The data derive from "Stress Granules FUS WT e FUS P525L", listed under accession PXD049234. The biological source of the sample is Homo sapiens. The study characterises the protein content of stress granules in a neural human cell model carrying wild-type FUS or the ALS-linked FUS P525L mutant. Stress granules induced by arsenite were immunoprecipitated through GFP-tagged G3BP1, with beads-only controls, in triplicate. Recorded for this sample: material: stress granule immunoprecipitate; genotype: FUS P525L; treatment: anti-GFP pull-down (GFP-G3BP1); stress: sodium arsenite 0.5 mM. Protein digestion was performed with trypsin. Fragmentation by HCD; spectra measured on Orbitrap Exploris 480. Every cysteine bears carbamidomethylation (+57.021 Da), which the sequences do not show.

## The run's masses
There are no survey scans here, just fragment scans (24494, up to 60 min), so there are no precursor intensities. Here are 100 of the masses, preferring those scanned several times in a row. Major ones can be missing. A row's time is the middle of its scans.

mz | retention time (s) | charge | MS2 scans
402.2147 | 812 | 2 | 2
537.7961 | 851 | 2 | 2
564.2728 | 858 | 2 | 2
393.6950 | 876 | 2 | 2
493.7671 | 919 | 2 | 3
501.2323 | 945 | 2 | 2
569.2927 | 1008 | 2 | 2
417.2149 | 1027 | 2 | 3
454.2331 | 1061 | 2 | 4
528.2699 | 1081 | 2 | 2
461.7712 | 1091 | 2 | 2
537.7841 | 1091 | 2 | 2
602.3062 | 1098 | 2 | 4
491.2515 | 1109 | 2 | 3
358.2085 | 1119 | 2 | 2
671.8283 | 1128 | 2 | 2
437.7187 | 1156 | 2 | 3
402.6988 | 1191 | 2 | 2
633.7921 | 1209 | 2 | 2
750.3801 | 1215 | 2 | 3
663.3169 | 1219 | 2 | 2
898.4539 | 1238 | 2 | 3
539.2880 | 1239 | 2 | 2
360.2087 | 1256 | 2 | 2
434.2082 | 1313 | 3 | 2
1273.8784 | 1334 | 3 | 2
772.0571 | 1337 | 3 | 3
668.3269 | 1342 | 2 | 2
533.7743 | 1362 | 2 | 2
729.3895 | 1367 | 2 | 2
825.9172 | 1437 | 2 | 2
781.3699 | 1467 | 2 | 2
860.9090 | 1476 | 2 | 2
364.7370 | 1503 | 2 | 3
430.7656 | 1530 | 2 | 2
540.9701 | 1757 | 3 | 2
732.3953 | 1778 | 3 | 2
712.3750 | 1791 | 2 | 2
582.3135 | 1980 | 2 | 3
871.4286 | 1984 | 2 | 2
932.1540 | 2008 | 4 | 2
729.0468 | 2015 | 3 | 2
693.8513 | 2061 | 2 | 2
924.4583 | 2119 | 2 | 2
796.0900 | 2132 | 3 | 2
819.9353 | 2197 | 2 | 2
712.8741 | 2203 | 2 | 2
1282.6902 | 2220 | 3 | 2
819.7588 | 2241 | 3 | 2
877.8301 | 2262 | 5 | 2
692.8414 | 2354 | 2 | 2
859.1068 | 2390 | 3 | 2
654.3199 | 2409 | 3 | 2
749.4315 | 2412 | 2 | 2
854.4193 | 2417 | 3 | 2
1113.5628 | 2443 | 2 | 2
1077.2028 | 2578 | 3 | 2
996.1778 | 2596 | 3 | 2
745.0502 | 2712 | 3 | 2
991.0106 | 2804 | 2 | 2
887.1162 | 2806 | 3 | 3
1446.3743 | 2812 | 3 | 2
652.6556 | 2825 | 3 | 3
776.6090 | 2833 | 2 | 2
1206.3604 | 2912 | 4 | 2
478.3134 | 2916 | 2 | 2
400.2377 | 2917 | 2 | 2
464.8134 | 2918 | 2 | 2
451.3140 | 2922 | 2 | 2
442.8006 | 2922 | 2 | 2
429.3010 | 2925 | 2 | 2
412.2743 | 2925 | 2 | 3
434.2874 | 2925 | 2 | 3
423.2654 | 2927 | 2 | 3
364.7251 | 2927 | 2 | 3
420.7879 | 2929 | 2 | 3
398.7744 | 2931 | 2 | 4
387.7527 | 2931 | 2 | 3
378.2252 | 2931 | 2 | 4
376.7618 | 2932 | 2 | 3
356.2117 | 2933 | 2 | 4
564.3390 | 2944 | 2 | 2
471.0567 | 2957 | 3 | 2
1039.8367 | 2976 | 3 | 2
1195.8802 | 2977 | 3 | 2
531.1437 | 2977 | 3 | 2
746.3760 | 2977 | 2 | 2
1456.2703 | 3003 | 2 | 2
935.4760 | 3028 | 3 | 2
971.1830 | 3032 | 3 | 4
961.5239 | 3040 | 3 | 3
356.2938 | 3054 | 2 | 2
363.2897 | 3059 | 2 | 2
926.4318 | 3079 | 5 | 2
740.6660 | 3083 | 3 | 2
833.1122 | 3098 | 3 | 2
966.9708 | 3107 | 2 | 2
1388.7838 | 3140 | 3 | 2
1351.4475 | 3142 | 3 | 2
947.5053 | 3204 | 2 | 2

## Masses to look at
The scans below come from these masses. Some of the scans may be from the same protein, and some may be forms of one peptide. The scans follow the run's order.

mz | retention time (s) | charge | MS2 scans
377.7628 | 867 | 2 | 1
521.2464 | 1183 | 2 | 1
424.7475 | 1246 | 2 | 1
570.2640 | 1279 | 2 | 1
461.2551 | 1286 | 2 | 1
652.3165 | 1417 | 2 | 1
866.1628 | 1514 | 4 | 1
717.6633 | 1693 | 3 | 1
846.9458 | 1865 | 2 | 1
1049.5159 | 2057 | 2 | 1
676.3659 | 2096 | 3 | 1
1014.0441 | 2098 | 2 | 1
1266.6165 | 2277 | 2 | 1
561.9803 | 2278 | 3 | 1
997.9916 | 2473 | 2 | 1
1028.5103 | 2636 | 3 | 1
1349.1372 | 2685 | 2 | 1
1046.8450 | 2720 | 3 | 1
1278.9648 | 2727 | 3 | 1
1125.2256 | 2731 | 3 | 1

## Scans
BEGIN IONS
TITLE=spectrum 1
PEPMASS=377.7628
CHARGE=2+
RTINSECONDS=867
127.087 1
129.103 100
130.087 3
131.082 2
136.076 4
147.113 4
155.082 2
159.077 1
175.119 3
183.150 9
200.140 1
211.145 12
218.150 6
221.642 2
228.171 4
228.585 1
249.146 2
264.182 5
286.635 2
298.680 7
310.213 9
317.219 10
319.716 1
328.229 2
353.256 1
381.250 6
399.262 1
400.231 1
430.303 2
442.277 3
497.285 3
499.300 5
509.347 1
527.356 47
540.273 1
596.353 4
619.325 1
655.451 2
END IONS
Matches: {"VKPIVAK": 0.99}
Protein: Stalled ribosome sensor GCN1 (GCN1, Q92616)
Ion assignments: 129.103: y1-H2O, 527.356: y5, 211.145: b2-NH3, 317.219: y3, 310.213: int(PIV), 381.250: int(PIVA), 218.150: y2, 264.182: y5(2+), 147.113: y1, 228.171: b2, 130.087: y1-NH3, 430.303: y4, 655.451: y6, 328.229: y6(2+), 319.716: y6-NH3(2+), 200.140: y2-H2O

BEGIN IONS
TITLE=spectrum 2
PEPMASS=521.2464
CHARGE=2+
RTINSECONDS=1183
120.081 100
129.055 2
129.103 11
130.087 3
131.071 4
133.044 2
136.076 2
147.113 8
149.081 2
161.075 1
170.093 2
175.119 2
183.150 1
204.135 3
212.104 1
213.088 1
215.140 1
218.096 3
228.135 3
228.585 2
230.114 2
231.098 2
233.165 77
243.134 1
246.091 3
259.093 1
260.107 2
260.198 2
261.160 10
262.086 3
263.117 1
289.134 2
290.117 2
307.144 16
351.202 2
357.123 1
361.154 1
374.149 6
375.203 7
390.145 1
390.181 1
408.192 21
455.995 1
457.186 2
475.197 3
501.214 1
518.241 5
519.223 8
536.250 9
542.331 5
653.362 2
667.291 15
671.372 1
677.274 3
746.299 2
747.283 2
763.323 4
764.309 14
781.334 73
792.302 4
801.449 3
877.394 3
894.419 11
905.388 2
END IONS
Matches: {"FINMQTCK": 0.99}
Protein: TBC1 domain family member 31 (TBC1D31, Q96DN5)
Ion assignments: 120.081: immonium F, 233.165: a2, 781.334: y6, 408.192: y3, 307.144: y2, 667.291: y5, 764.309: y6-NH3, 894.419: y7, 129.103: y1-H2O, 261.160: b2, 536.250: y4, 147.113: y1, 519.223: y4-NH3, 375.203: b3, 374.149: int(NMQ), 518.241: y4-H2O, 763.323: y6-H2O, 475.197: int(NMQT), 262.086: int(TC), 130.087: y1-NH3, 246.091: int(NM), 228.135: int(IN), 218.096: int(NM-CO), 877.394: y7-NH3, 230.114: int(QT), 289.134: y2-H2O, 133.044: immonium C(cam), 260.107: int(MQ), 290.117: y2-NH3, 390.181: y3-H2O, 212.104: int(QT-H2O), 390.145: int(QTC), 361.154: int(MQT)

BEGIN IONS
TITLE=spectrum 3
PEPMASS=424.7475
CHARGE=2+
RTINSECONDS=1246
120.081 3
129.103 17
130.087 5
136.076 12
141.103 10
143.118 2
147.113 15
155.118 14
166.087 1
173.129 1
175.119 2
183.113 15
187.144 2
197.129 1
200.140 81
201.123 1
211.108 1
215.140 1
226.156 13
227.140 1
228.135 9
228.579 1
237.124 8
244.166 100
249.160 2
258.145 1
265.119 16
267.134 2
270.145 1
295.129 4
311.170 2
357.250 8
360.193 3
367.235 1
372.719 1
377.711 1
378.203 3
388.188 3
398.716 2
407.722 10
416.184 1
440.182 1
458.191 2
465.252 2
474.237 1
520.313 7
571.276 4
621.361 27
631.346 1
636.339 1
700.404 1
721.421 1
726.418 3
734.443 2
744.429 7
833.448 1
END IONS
Matches: {"NLTYPLK": 0.55, "NLTYLPK": 0.45}
Protein: Interferon-induced GTP-binding protein Mx2 (MX2, P20592), if the peptide is right
Ion assignments under the best match: 200.140: a2, 621.361: y5, 129.103: y1-H2O, 147.113: y1, 136.076: immonium Y, 228.135: b2, 357.250: y3, 520.313: y4, 130.087: y1-NH3, 360.193: int(LTY-H2O), 378.203: int(LTY), 311.170: b3-H2O, 734.443: y6, 474.237: b4-H2O, 211.108: b2-NH3

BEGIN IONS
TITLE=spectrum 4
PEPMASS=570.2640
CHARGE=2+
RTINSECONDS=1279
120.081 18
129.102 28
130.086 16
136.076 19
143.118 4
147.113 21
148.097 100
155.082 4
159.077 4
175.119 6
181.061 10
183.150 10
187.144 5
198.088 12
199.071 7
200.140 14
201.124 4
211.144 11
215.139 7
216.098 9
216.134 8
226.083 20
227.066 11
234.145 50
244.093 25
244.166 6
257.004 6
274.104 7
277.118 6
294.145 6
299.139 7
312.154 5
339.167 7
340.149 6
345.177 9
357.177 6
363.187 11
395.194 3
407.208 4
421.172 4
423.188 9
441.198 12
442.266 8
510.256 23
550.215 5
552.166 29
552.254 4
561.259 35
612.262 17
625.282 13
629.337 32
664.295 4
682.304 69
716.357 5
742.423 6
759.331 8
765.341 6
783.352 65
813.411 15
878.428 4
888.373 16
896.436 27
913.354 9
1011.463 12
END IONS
Matches: {"QDLTGDFESK": 0.99}
Protein: TBC1 domain family member 31 (TBC1D31, Q96DN5)
Ion assignments: 682.304: y6, 783.352: y7, 234.145: y2, 561.259: precursor-H2O(2+), 129.102: y1-H2O, 896.436: y8, 244.093: b2, 510.256: y4, 147.113: y1, 226.083: b2-H2O, 120.081: immonium F, 612.262: b6-H2O, 888.373: b8-H2O, 130.086: y1-NH3, 625.282: y5, 1011.463: y9, 441.198: b4-NH3, 227.066: b2-NH3, 363.187: y3, 216.098: a2, 345.177: y3-H2O, 216.134: y2-H2O, 759.331: b7-H2O, 339.167: b3-H2O, 274.104: int(TGD), 215.139: int(LT), 340.149: b3-NH3, 277.118: int(FE), 765.341: y7-H2O, 357.177: b3, 187.144: int(LT-CO), 664.295: y6-H2O, 159.077: int(TG), 421.172: int(TGDF), 878.428: y8-H2O

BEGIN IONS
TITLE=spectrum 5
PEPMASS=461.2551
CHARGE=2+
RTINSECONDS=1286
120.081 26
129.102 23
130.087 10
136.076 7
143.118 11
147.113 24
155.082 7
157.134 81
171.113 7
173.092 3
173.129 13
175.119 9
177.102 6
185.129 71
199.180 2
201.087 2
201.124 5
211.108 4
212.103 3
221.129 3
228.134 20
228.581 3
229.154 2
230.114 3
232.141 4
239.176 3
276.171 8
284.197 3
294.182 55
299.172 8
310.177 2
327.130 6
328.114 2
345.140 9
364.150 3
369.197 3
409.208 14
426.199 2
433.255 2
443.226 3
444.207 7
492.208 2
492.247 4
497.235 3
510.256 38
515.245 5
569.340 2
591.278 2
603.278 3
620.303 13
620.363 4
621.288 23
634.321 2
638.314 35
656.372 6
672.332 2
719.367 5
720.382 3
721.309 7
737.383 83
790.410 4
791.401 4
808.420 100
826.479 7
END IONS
Matches: {"LANSEFLK": 0.70, "LANSELFK": 0.15}
Protein: Peroxisomal targeting signal 1 receptor (PEX5, P50542), if the peptide is right
Ion assignments under the best match: 808.420: y7, 737.383: y6, 157.134: a2, 185.129: b2, 120.081: immonium F, 147.113: y1, 129.102: y1-H2O, 130.087: y1-NH3, 299.172: b3, 515.245: b5, 719.367: y6-H2O, 790.410: y7-H2O, 791.401: y7-NH3, 369.197: y6(2+), 497.235: b5-H2O, 364.150: int(SEF)

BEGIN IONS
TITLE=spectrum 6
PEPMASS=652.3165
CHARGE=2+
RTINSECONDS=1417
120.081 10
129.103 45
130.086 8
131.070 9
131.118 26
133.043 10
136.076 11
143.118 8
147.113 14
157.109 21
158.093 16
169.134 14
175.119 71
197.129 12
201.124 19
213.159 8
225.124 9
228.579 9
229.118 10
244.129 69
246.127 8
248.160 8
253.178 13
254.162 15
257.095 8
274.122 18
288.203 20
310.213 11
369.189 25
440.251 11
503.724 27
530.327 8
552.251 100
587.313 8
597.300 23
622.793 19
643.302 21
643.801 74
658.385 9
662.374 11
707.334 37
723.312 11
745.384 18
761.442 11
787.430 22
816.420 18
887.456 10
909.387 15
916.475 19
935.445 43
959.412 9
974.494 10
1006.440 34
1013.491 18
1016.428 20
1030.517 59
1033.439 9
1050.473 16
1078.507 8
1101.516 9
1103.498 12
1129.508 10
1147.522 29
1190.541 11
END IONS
Matches: {"RPDLDCMAGLR": 0.99}
Protein: Centrosomal protein of 78 kDa (CEP78, Q5JTW2)
Ion assignments: 643.801: precursor-NH3(2+), 175.119: y1, 935.445: y8, 707.334: y6, 1147.522: y10, 369.189: b3, 597.300: b5, 157.109: y1-H2O, 288.203: y2, 1016.428: b9, 158.093: y1-NH3, 1050.473: y9, 254.162: b2, 1129.508: b10, 133.043: immonium C(cam), 1033.439: y9-NH3, 959.412: b8, 1101.516: a10

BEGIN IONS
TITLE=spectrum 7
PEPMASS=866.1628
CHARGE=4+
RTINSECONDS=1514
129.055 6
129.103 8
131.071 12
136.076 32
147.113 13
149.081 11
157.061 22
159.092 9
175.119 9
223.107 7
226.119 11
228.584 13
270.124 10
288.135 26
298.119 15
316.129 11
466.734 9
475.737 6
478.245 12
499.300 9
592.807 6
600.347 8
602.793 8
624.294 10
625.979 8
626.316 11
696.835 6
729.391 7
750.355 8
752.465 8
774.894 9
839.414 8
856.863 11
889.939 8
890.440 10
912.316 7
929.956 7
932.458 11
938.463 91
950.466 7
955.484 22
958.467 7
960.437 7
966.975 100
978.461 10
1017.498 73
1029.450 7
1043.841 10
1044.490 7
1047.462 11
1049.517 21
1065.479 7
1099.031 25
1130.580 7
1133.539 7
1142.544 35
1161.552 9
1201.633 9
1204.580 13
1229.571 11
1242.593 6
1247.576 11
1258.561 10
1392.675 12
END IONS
Matches: {"EWPQTHQASISYTGPTERPPNEPEETPVQR": 0.99}
Protein: Acylglycerol kinase, mitochondrial (AGK, Q53H12)
Ion assignments: 966.975: y17(2+), 938.463: y16(2+), 1017.498: y18(2+), 1142.544: y20(2+), 136.076: immonium Y, 288.135: a2, 1099.031: y19(2+), 955.484: y8, 1049.517: y28(3+), 298.119: b2-H2O, 478.245: y8(2+), 1392.675: y12, 626.316: y16(3+) isotope, 1047.462: b9-H2O, 316.129: b2, 226.119: int(PQ), 1247.576: b11-H2O, 890.440: y15(2+) isotope, 624.294: b11-H2O(2+), 774.894: y13(2+), 159.092: immonium W, 499.300: y4, 175.119: y1, 839.414: y14(2+), 889.939: y15(2+), 625.979: y16(3+), 600.347: y5, 929.956: y16-NH3(2+), 729.391: y6, 1133.539: y20-H2O(2+), 960.437: b8-H2O, 958.467: y17-NH3(2+), 1065.479: b9, 1242.593: y22(2+), 696.835: y12(2+)

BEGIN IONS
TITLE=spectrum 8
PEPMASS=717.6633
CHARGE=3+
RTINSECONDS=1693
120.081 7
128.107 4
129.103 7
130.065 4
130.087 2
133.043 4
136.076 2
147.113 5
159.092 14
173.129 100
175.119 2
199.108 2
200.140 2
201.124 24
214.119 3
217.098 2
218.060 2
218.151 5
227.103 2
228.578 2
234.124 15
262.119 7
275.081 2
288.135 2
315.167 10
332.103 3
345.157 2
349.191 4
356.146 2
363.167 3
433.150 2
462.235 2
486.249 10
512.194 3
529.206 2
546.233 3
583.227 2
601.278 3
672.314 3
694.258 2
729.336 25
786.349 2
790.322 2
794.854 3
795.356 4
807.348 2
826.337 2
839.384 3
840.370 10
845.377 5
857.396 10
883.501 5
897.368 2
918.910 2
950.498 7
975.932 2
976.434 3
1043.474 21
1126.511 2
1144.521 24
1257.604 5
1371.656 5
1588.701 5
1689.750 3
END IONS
Matches: {"TVNFTGCNLTWQGADHMAK": 0.99}
Protein: Centrosomal protein of 78 kDa (CEP78, Q5JTW2)
Ion assignments: 173.129: a2, 729.336: y7, 201.124: b2, 1144.521: y10, 1043.474: y9, 234.124: int(NF-CO), 159.092: immonium W, 840.370: y8-NH3, 315.167: b3, 857.396: y8, 486.249: y4, 262.119: int(NF), 120.081: immonium F, 129.103: y1-H2O, 1371.656: y12, 1257.604: y11, 218.151: y2, 845.377: y15(2+), 147.113: y1, 1588.701: y14, 349.191: y3, 795.356: y14(2+) isotope, 133.043: immonium C(cam), 976.434: y17(2+) isotope, 794.854: y14(2+), 601.278: y5, 332.103: int(GCN), 839.384: y8-H2O, 214.119: int(VN), 1689.750: y15, 363.167: int(NFT), 672.314: y6, 1126.511: y10-H2O, 975.932: y17(2+), 918.910: y16(2+), 218.060: int(GC), 275.081: int(CN), 130.087: y1-NH3, 200.140: y2-H2O, 345.157: int(NFT-H2O), 786.349: y14-NH3(2+), 462.235: b4, 288.135: int(TW), 433.150: int(TGCN)

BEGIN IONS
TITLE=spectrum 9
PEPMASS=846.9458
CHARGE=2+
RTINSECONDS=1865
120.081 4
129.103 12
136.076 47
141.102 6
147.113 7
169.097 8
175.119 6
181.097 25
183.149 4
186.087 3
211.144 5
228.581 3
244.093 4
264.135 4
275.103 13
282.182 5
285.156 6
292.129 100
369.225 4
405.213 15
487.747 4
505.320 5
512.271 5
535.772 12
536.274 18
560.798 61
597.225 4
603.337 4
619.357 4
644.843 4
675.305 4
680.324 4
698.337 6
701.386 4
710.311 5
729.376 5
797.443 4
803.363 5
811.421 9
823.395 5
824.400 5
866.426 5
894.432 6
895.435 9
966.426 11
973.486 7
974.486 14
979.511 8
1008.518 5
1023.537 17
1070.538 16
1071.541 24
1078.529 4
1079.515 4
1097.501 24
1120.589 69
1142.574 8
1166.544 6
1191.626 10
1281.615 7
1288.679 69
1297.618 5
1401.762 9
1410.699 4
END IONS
Matches: {"YQLPAPPESSSILYK": 0.99}
Protein: TBC1 domain family member 31 (TBC1D31, Q96DN5)
Ion assignments: 292.129: b2, 1120.589: y10, 1288.679: y12, 560.798: y10(2+), 136.076: immonium Y, 1023.537: y9, 405.213: b3, 275.103: b2-NH3, 129.103: y1-H2O, 1191.626: y11, 1401.762: y13, 169.097: int(PA), 147.113: y1, 141.102: int(PA-CO), 282.182: int(LPA), 211.144: int(LP), 512.271: y9(2+), 701.386: y13(2+), 264.135: a2, 797.443: y7, 183.149: int(LP-CO), 644.843: y12(2+)
Probable second peptide in the scan: DESHQILALSEGLAPPSGEPHPPR (3+), giving 175.119: y1, 369.225: y3, 597.225: b5, 603.337: y5, 710.311: b6, 823.395: b7, 894.432: b8, 973.486: y9, 1070.538: y10

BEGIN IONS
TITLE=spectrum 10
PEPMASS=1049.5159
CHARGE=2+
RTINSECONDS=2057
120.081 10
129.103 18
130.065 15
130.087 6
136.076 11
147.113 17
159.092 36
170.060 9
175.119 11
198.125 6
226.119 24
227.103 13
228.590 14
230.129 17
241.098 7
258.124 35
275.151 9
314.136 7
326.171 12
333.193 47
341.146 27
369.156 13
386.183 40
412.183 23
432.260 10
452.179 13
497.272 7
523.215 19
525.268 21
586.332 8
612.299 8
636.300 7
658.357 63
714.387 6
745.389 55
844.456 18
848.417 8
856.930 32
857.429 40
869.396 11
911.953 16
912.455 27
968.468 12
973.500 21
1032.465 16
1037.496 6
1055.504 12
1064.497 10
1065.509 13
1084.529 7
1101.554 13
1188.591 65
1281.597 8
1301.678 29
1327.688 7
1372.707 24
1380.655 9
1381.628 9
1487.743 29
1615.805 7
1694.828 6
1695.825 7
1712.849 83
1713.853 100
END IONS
Matches: {"WAQPQDALSQEVSPEVWK": 0.99}
Protein: Acylglycerol kinase, mitochondrial (AGK, Q53H12)
Ion assignments: 1713.853: y15 isotope, 1712.849: y15, 1188.591: y10, 658.357: y5, 745.389: y6, 333.193: y2, 386.183: b3, 857.429: y15(2+) isotope, 159.092: immonium W, 258.124: b2, 856.930: y15(2+), 1301.678: y11, 1487.743: y13, 341.146: int(PQD), 912.455: y16-H2O(2+) isotope, 1372.707: y12, 226.119: int(QP), 412.183: int(PQDA), 525.268: int(PQDAL), 973.500: y8, 129.103: y1-H2O, 844.456: y7, 147.113: y1, 230.129: a2, 911.953: y16-H2O(2+), 369.156: b3-NH3, 1101.554: y9, 227.103: int(PE), 326.171: int(PEV), 432.260: y3, 848.417: y15-NH3(2+), 612.299: int(PQDALS), 1615.805: y14, 1695.825: y15-NH3, 314.136: int(SPE), 1084.529: y9-NH3, 130.087: y1-NH3, 1694.828: y15-H2O, 198.125: int(QP-CO)

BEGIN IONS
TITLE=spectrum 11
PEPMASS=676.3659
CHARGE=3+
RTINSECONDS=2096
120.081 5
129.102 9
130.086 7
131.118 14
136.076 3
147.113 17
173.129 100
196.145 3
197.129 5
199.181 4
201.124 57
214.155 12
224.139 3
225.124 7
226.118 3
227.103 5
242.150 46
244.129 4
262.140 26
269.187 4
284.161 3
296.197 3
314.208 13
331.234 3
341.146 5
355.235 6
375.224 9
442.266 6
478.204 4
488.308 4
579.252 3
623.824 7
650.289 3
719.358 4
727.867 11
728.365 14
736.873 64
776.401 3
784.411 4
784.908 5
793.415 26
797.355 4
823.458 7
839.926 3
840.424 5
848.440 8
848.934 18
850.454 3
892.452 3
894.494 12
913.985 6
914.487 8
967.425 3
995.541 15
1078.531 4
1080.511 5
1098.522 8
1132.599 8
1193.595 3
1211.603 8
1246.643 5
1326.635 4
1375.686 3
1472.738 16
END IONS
Matches: {"SLLQLPENHTAFSTLIDK": 0.99}
Protein: TBC1 domain family member 31 (TBC1D31, Q96DN5)
Ion assignments: 173.129: a2, 736.873: y13(2+), 201.124: b2, 242.150: int(LQ), 793.415: y14(2+), 262.140: y2, 848.934: y15-NH3(2+), 147.113: y1, 1472.738: y13, 995.541: y9, 728.365: y13-NH3(2+), 314.208: b3, 894.494: y8, 214.155: int(LQ-CO), 727.867: y13-H2O(2+), 129.102: y1-H2O, 375.224: y3, 1132.599: y10, 914.487: y16(2+) isotope, 848.440: y15-H2O(2+), 130.086: y1-NH3, 823.458: y7, 623.824: y11(2+), 913.985: y16(2+), 355.235: int(LLQ), 442.266: b4, 341.146: int(PEN), 784.908: y14-NH3(2+), 120.081: immonium F, 227.103: int(PE), 1246.643: y11, 784.411: y14-H2O(2+), 488.308: y4, 244.129: y2-H2O, 478.204: int(PENH), 579.252: int(PENHT), 1375.686: y12, 296.197: b3-H2O, 650.289: int(PENHTA)

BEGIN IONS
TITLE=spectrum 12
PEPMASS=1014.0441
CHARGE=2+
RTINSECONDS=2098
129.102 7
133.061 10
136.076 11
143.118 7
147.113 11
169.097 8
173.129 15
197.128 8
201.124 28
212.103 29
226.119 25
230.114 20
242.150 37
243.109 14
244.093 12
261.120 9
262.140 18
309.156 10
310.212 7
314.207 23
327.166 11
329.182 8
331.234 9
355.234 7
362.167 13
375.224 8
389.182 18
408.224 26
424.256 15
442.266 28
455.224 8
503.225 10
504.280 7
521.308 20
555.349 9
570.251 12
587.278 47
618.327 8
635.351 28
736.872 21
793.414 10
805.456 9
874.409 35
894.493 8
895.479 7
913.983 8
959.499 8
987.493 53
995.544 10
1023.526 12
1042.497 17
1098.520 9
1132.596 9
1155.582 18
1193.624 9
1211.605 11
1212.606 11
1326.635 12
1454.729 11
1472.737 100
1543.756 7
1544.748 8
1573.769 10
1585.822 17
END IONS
Same neutral mass as scan 11, at another charge and at about the same time. Recurring here: that scan's y3, y8, y9, y10, y13, y13(2+), y14(2+) and y16(2+).
Matches: {"SLLQLPENHTAFSTLIDK": 0.99}
Protein: TBC1 domain family member 31 (TBC1D31, Q96DN5)
Ion assignments: 1472.737: y13, 442.266: b4, 201.124: b2, 314.207: b3, 736.872: y13(2+), 262.140: y2, 1585.822: y14, 173.129: a2, 424.256: b4-H2O, 1454.729: y13-H2O, 147.113: y1, 995.544: y9, 793.414: y14(2+), 555.349: b5, 1132.596: y10, 894.493: y8, 375.224: y3, 913.983: y16(2+), 355.234: int(LLQ), 129.102: y1-H2O

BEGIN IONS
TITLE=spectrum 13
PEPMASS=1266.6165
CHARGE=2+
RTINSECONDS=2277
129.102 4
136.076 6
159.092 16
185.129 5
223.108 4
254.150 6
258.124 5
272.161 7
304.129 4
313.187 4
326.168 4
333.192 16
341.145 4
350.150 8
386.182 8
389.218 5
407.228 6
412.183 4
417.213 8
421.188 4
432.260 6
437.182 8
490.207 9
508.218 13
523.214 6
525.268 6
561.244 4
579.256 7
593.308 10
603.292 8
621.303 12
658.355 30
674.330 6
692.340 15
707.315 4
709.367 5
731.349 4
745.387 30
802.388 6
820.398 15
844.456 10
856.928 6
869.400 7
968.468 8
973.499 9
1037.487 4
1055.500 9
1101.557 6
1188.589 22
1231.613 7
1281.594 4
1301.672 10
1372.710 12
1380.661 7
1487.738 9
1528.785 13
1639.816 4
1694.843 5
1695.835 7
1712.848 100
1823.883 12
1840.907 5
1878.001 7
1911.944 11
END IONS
Against scan 10, the neutral mass is about 434.20 Da heavier. Recurring here: scan 10's y8, y9, y10, y11, y12, y13, y15 and y15(2+). Shifted by that mass: scan 10's b2 to 692.340 (b6 here), b3 to 820.398 (b7 here).
Matches: {"LASYWAQPQDALSQEVSPEVWK": 0.90}
Protein: Acylglycerol kinase, mitochondrial (AGK, Q53H12)
Ion assignments: 1712.848: y15, 745.387: y6, 658.355: y5, 1188.589: y10, 159.092: immonium W, 333.192: y2, 820.398: b7, 692.340: b6, 508.218: int(ASYW), 1372.710: y12, 1823.883: y16-NH3, 621.303: b5, 1911.944: y17, 844.456: y7, 593.308: a5, 1301.672: y11, 973.499: y8, 1487.738: y13, 603.292: b5-H2O, 417.213: b4-H2O, 437.182: int(SYW), 350.150: int(YW), 386.182: int(WAQ), 1695.835: y15-NH3, 272.161: b3, 1101.557: y9, 674.330: b6-H2O, 136.076: immonium Y, 856.928: y15(2+), 802.388: b7-H2O, 254.150: b3-H2O, 432.260: y3, 525.268: int(PQDAL), 258.124: int(WA), 1694.843: y15-H2O, 185.129: b2, 1840.907: y16, 129.102: y1-H2O, 412.183: int(PQDA), 421.188: int(YWA), 341.145: int(PQD)

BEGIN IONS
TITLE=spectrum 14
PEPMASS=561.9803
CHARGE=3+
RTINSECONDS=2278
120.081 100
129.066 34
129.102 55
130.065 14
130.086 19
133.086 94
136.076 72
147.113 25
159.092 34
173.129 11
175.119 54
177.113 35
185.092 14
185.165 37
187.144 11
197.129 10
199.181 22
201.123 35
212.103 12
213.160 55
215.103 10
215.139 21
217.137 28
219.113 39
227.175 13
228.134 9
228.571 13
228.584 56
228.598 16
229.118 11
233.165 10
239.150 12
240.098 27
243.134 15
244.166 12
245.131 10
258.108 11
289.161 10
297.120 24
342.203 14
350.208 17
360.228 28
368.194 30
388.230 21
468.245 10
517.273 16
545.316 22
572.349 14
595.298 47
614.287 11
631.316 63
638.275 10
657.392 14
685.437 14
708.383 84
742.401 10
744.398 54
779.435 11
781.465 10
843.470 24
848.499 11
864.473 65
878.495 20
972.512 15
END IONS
Matches: {"ILDVASLEVLNEVNR": 0.99}
Protein: Stalled ribosome sensor GCN1 (GCN1, Q92616)
Ion assignments: 631.316: y5, 175.119: y1, 744.398: y6, 843.470: y7, 199.181: a2, 388.230: y3, 517.273: y4, 972.512: y8, 342.203: b3, 227.175: b2, 614.287: y5-NH3, 289.161: y2

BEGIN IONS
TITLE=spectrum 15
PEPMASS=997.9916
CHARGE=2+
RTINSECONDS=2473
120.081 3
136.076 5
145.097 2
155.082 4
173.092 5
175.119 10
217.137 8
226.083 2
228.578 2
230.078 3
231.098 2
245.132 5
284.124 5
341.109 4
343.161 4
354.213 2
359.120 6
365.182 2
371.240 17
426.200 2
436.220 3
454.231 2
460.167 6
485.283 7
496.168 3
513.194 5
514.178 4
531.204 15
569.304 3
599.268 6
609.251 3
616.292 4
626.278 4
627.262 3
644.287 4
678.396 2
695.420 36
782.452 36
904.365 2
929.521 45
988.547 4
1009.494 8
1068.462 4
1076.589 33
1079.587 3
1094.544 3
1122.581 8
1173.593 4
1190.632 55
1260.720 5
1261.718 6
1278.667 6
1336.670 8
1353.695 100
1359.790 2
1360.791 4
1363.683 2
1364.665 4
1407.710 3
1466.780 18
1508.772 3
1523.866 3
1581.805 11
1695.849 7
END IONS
Matches: {"MILDDEGVLGSIENSFQK": 0.55}
Protein: Centrosomal protein of 78 kDa (CEP78, Q5JTW2), if the peptide is right
Ion assignments: 217.137: a2, 1009.494: y9, 1122.581: y10, 1278.667: y12, 245.132: b2, 1407.710: y13, 120.081: immonium F

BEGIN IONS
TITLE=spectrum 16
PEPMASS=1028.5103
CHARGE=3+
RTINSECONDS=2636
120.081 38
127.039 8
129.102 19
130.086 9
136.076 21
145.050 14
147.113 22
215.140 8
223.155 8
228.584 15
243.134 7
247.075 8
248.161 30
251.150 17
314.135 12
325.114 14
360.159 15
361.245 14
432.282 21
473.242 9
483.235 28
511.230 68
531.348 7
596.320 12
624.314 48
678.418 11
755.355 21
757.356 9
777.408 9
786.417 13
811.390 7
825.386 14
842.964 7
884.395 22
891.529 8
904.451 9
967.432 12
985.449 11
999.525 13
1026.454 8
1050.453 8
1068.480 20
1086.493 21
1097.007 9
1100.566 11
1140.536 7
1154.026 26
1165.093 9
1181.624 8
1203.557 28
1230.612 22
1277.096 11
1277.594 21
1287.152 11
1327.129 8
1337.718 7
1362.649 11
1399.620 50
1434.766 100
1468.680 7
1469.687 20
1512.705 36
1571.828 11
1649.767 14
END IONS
Matches: {"[Gln->pyro-Glu]-QVYHLMETTPTDIHPDSMLNVFVALTK": 0.99}
Protein: TBC1 domain family member 31 (TBC1D31, Q96DN5)
Ion assignments: 1434.766: y13, 511.230: b4, 1399.620: b12, 624.314: b5, 120.081: immonium F, 1512.705: b13, 248.161: y2, 483.235: a4, 1203.557: b21(2+), 1154.026: b20(2+), 147.113: y1, 1230.612: y22(2+), 884.395: b7, 432.282: y4, 755.355: b6, 1086.493: b9, 136.076: immonium Y, 1277.594: b22(2+) isotope, 1068.480: b9-H2O, 129.102: y1-H2O, 251.150: int(HL), 361.245: y3, 825.386: b14(2+), 1649.767: b14, 999.525: y18(2+), 786.417: y14(2+), 314.135: int(PTD), 967.432: b8-H2O, 596.320: a5, 985.449: b8, 1277.096: b22(2+), 678.418: y6, 1571.828: y14, 1100.566: y20(2+), 1287.152: y23(2+), 1165.093: y21(2+), 777.408: y14-H2O(2+), 130.086: y1-NH3, 1097.007: b19(2+), 891.529: y8, 215.140: int(LT), 223.155: int(HL-CO), 531.348: y5, 842.964: y15(2+), 1337.718: y12

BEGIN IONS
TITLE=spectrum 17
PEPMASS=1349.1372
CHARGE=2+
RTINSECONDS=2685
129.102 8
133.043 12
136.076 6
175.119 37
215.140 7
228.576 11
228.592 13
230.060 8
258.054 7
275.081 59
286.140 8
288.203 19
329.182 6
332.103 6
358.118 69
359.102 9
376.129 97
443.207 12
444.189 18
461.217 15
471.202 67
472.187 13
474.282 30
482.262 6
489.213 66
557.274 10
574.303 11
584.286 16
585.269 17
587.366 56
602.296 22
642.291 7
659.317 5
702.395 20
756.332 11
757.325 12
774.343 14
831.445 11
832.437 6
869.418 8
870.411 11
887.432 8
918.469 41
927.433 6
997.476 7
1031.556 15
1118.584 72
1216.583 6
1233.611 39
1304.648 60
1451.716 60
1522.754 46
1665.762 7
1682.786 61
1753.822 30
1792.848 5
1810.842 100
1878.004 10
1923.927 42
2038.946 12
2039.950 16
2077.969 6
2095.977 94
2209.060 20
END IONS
Matches: {"CNTLIGDLGACAFADSLSEDLWLR": 0.99}
Protein: Centrosomal protein of 78 kDa (CEP78, Q5JTW2)
Ion assignments: 1810.842: y16, 376.129: b3, 2095.977: y19, 1118.584: y9, 358.118: b3-H2O, 471.202: b4-H2O, 489.213: b4, 1682.786: y14, 1451.716: y12, 1304.648: y11, 275.081: b2, 587.366: y4, 1522.754: y13, 1923.927: y17, 918.469: y7, 1233.611: y10, 175.119: y1, 474.282: y3, 1753.822: y15, 602.296: b5, 702.395: y5, 2209.060: y20, 288.203: y2, 585.269: b5-NH3, 2039.950: y18 isotope, 584.286: b5-H2O, 461.217: a4, 1031.556: y8, 774.343: b7, 472.187: b4-NH3, 133.043: a1, 757.325: b7-NH3, 2038.946: y18, 756.332: b7-H2O, 574.303: a5, 359.102: b3-NH3, 286.140: int(IGD), 887.432: b8, 869.418: b8-H2O, 215.140: int(TL), 642.291: b6-NH3, 258.054: b2-NH3, 1665.762: y14-NH3, 997.476: b10-H2O, 927.433: b9-NH3, 329.182: int(NTL), 1216.583: y10-NH3, 2077.969: y19-H2O, 659.317: b6, 1792.848: y16-H2O

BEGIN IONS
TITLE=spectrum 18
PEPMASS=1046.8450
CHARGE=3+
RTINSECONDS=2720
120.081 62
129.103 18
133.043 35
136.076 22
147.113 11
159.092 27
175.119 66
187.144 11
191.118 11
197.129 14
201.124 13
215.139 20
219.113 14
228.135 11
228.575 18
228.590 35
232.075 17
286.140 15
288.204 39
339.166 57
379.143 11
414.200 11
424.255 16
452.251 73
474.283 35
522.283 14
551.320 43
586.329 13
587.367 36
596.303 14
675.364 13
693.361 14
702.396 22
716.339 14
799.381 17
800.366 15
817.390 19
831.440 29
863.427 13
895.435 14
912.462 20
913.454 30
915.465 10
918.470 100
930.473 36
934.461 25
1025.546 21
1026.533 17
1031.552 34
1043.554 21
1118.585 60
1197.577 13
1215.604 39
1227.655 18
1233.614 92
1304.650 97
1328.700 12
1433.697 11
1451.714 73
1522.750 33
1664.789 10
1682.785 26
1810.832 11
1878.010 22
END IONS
Relative to scan 17, the neutral mass is about 441.25 Da heavier. The peaks in common include that scan's y8, y9, y10, y11, y12, y13, y14 and y16. Moved by the same mass: scan 17's b2 to 716.339 (b6 here), b3 to 817.390 (b7 here), b4 to 930.473 (b8 here), b5 to 1043.554 (b9 here), b7 to 1215.604 (b11 here).
Matches: {"ITLNCNTLIGDLGACAFADSLSEDLWLR": 0.99}
Protein: Centrosomal protein of 78 kDa (CEP78, Q5JTW2)
Ion assignments: 918.470: y7, 1304.650: y11, 1233.614: y10, 1451.714: y12, 175.119: y1, 120.081: immonium F, 1118.585: y9, 288.204: y2, 1215.604: b11, 587.367: y4, 930.473: b8, 474.283: y3, 133.043: immonium C(cam), 1031.552: y8, 1522.750: y13, 913.454: b8-NH3, 831.440: y6, 159.092: immonium W, 1682.785: y14, 702.396: y5, 1043.554: b9, 1025.546: b9-H2O, 912.462: b8-H2O, 215.139: b2, 817.390: b7, 1026.533: b9-NH3, 232.075: int(AC), 799.381: b7-H2O, 424.255: b4-H2O, 286.140: int(IGD), 800.366: b7-NH3, 197.129: b2-H2O, 716.339: b6, 219.113: int(AF), 201.124: int(SL), 1328.700: b12, 379.143: int(CAF), 191.118: int(AF-CO), 1810.832: y16, 187.144: a2, 1433.697: y12-H2O, 228.135: int(LN), 1664.789: y14-H2O

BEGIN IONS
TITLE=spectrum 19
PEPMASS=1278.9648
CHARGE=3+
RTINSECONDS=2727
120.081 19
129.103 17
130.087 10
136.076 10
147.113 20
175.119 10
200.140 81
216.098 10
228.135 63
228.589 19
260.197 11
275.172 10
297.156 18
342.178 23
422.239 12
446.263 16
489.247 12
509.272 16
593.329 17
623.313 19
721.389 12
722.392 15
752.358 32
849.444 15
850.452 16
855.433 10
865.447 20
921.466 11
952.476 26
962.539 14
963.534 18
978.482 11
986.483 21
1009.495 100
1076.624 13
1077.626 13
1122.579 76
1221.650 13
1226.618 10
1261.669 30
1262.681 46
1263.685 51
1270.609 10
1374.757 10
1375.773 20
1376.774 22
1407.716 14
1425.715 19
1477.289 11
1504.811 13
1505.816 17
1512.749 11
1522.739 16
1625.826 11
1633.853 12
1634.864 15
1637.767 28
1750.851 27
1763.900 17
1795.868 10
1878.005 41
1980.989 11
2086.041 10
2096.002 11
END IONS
Matches: {"NINFSLSEALHAQSLTNMILDDEGVLGSIENSFQK": 0.99}
Protein: Centrosomal protein of 78 kDa (CEP78, Q5JTW2)
Ion assignments: 1009.495: y9, 200.140: a2, 1122.579: y10, 228.135: b2, 752.358: y6, 1637.767: y15, 1750.851: y16, 952.476: y8, 342.178: b3, 986.483: b18(2+), 865.447: y7, 147.113: y1, 623.313: y5, 1425.715: b13, 120.081: immonium F, 129.103: y1-H2O, 509.272: y4, 1522.739: y14, 1407.716: y13, 1221.650: y11, 489.247: b4, 422.239: y3, 1625.826: b15, 1512.749: b14, 1226.618: b11, 130.087: y1-NH3, 1795.868: y33-NH3(2+), 275.172: y2, 1270.609: b23-NH3(2+), 855.433: b16-NH3(2+), 216.098: int(QS)

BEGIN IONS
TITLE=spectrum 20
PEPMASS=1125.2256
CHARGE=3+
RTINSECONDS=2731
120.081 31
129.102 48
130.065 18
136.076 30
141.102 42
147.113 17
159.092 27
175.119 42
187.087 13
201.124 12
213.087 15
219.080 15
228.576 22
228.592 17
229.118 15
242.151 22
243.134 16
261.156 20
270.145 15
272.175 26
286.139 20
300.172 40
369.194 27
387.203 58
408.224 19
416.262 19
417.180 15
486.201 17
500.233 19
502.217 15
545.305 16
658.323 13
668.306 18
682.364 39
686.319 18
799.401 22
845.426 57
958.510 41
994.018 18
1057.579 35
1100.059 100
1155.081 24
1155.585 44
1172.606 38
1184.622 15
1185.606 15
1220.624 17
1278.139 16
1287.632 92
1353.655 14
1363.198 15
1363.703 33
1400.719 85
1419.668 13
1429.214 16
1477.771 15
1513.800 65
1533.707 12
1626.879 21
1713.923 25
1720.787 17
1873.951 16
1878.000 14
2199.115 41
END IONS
Matches: {"LWSMMGLDLQPDLCSLLIDDVIYHEAAVR": 0.99}
Protein: Stalled ribosome sensor GCN1 (GCN1, Q92616)
Ion assignments: 1100.059: y19(2+), 1287.632: y11, 1400.719: y12, 1513.800: y13, 387.203: b3, 845.426: y7, 1155.585: y10-NH3, 175.119: y1, 958.510: y8, 2199.115: y19, 300.172: b2, 682.364: y6, 1172.606: y10, 1057.579: y9, 1363.703: y24(2+) isotope, 136.076: immonium Y, 159.092: immonium W, 369.194: b3-H2O, 272.175: a2, 1713.923: y15, 1155.081: y20-H2O(2+), 242.151: int(LQ), 1626.879: y14, 286.139: int(GLD), 416.262: y4, 500.233: b4-H2O, 994.018: y17(2+), 686.319: int(PDLCSL), 1220.624: y21(2+), 486.201: int(PDLC), 1278.139: y22(2+), 1873.951: y16, 545.305: y5, 1363.198: y24(2+), 213.087: int(PD), 219.080: int(SM), 229.118: int(LD), 417.180: int(MGLD), 201.124: int(SL)

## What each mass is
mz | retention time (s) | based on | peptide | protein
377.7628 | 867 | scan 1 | VKPIVAK | GCN1
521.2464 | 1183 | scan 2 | FINMQTCK | TBC1D31
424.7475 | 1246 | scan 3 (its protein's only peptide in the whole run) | NLTYPLK (uncertain) | MX2, if the peptide is right (rests on one peptide)
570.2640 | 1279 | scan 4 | QDLTGDFESK | TBC1D31
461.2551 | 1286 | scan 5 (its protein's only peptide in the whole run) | LANSEFLK (uncertain) | PEX5, if the peptide is right (rests on one peptide)
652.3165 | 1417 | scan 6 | RPDLDCMAGLR | CEP78
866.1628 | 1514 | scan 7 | EWPQTHQASISYTGPTERPPNEPEETPVQR | AGK
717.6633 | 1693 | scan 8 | TVNFTGCNLTWQGADHMAK | CEP78
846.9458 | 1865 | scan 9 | YQLPAPPESSSILYK | TBC1D31
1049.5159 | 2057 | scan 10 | WAQPQDALSQEVSPEVWK | AGK
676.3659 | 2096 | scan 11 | SLLQLPENHTAFSTLIDK | TBC1D31
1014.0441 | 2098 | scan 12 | SLLQLPENHTAFSTLIDK | TBC1D31
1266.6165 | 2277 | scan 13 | LASYWAQPQDALSQEVSPEVWK | AGK
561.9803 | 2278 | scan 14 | ILDVASLEVLNEVNR | GCN1
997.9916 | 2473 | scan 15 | MILDDEGVLGSIENSFQK (uncertain) | CEP78, if the peptide is right
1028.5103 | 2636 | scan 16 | [Gln->pyro-Glu]-QVYHLMETTPTDIHPDSMLNVFVALTK | TBC1D31
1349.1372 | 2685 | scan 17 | CNTLIGDLGACAFADSLSEDLWLR | CEP78
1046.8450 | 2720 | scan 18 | ITLNCNTLIGDLGACAFADSLSEDLWLR | CEP78
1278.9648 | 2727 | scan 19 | NINFSLSEALHAQSLTNMILDDEGVLGSIENSFQK | CEP78
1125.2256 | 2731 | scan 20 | LWSMMGLDLQPDLCSLLIDDVIYHEAAVR | GCN1

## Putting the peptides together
- Scans 1, 14 and 20: 3 peptides of Stalled ribosome sensor GCN1 (GCN1, Q92616). These scans cover residues 1148-1176, 1337-1343 and 2635-2649 of its 2671 residues.
- Scans 2, 4, 9, 11, 12 and 16: 5 peptides of TBC1 domain family member 31 (TBC1D31, Q96DN5). These scans cover residues 204-218, 290-297, 393-402, 436-453 and 645-671 of its 1066 residues.
- Scans 6, 8, 17, 18 and 19: 5 peptides of Centrosomal protein of 78 kDa (CEP78, Q5JTW2). These scans cover residues 180-198, 220-230, 232-259 and 496-530 of its 689 residues. Scan 15 may belong here too.
- Scans 7, 10 and 13: 3 peptides of Acylglycerol kinase, mitochondrial (AGK, Q53H12). These scans cover residues 243-272 and 283-304 of its 422 residues.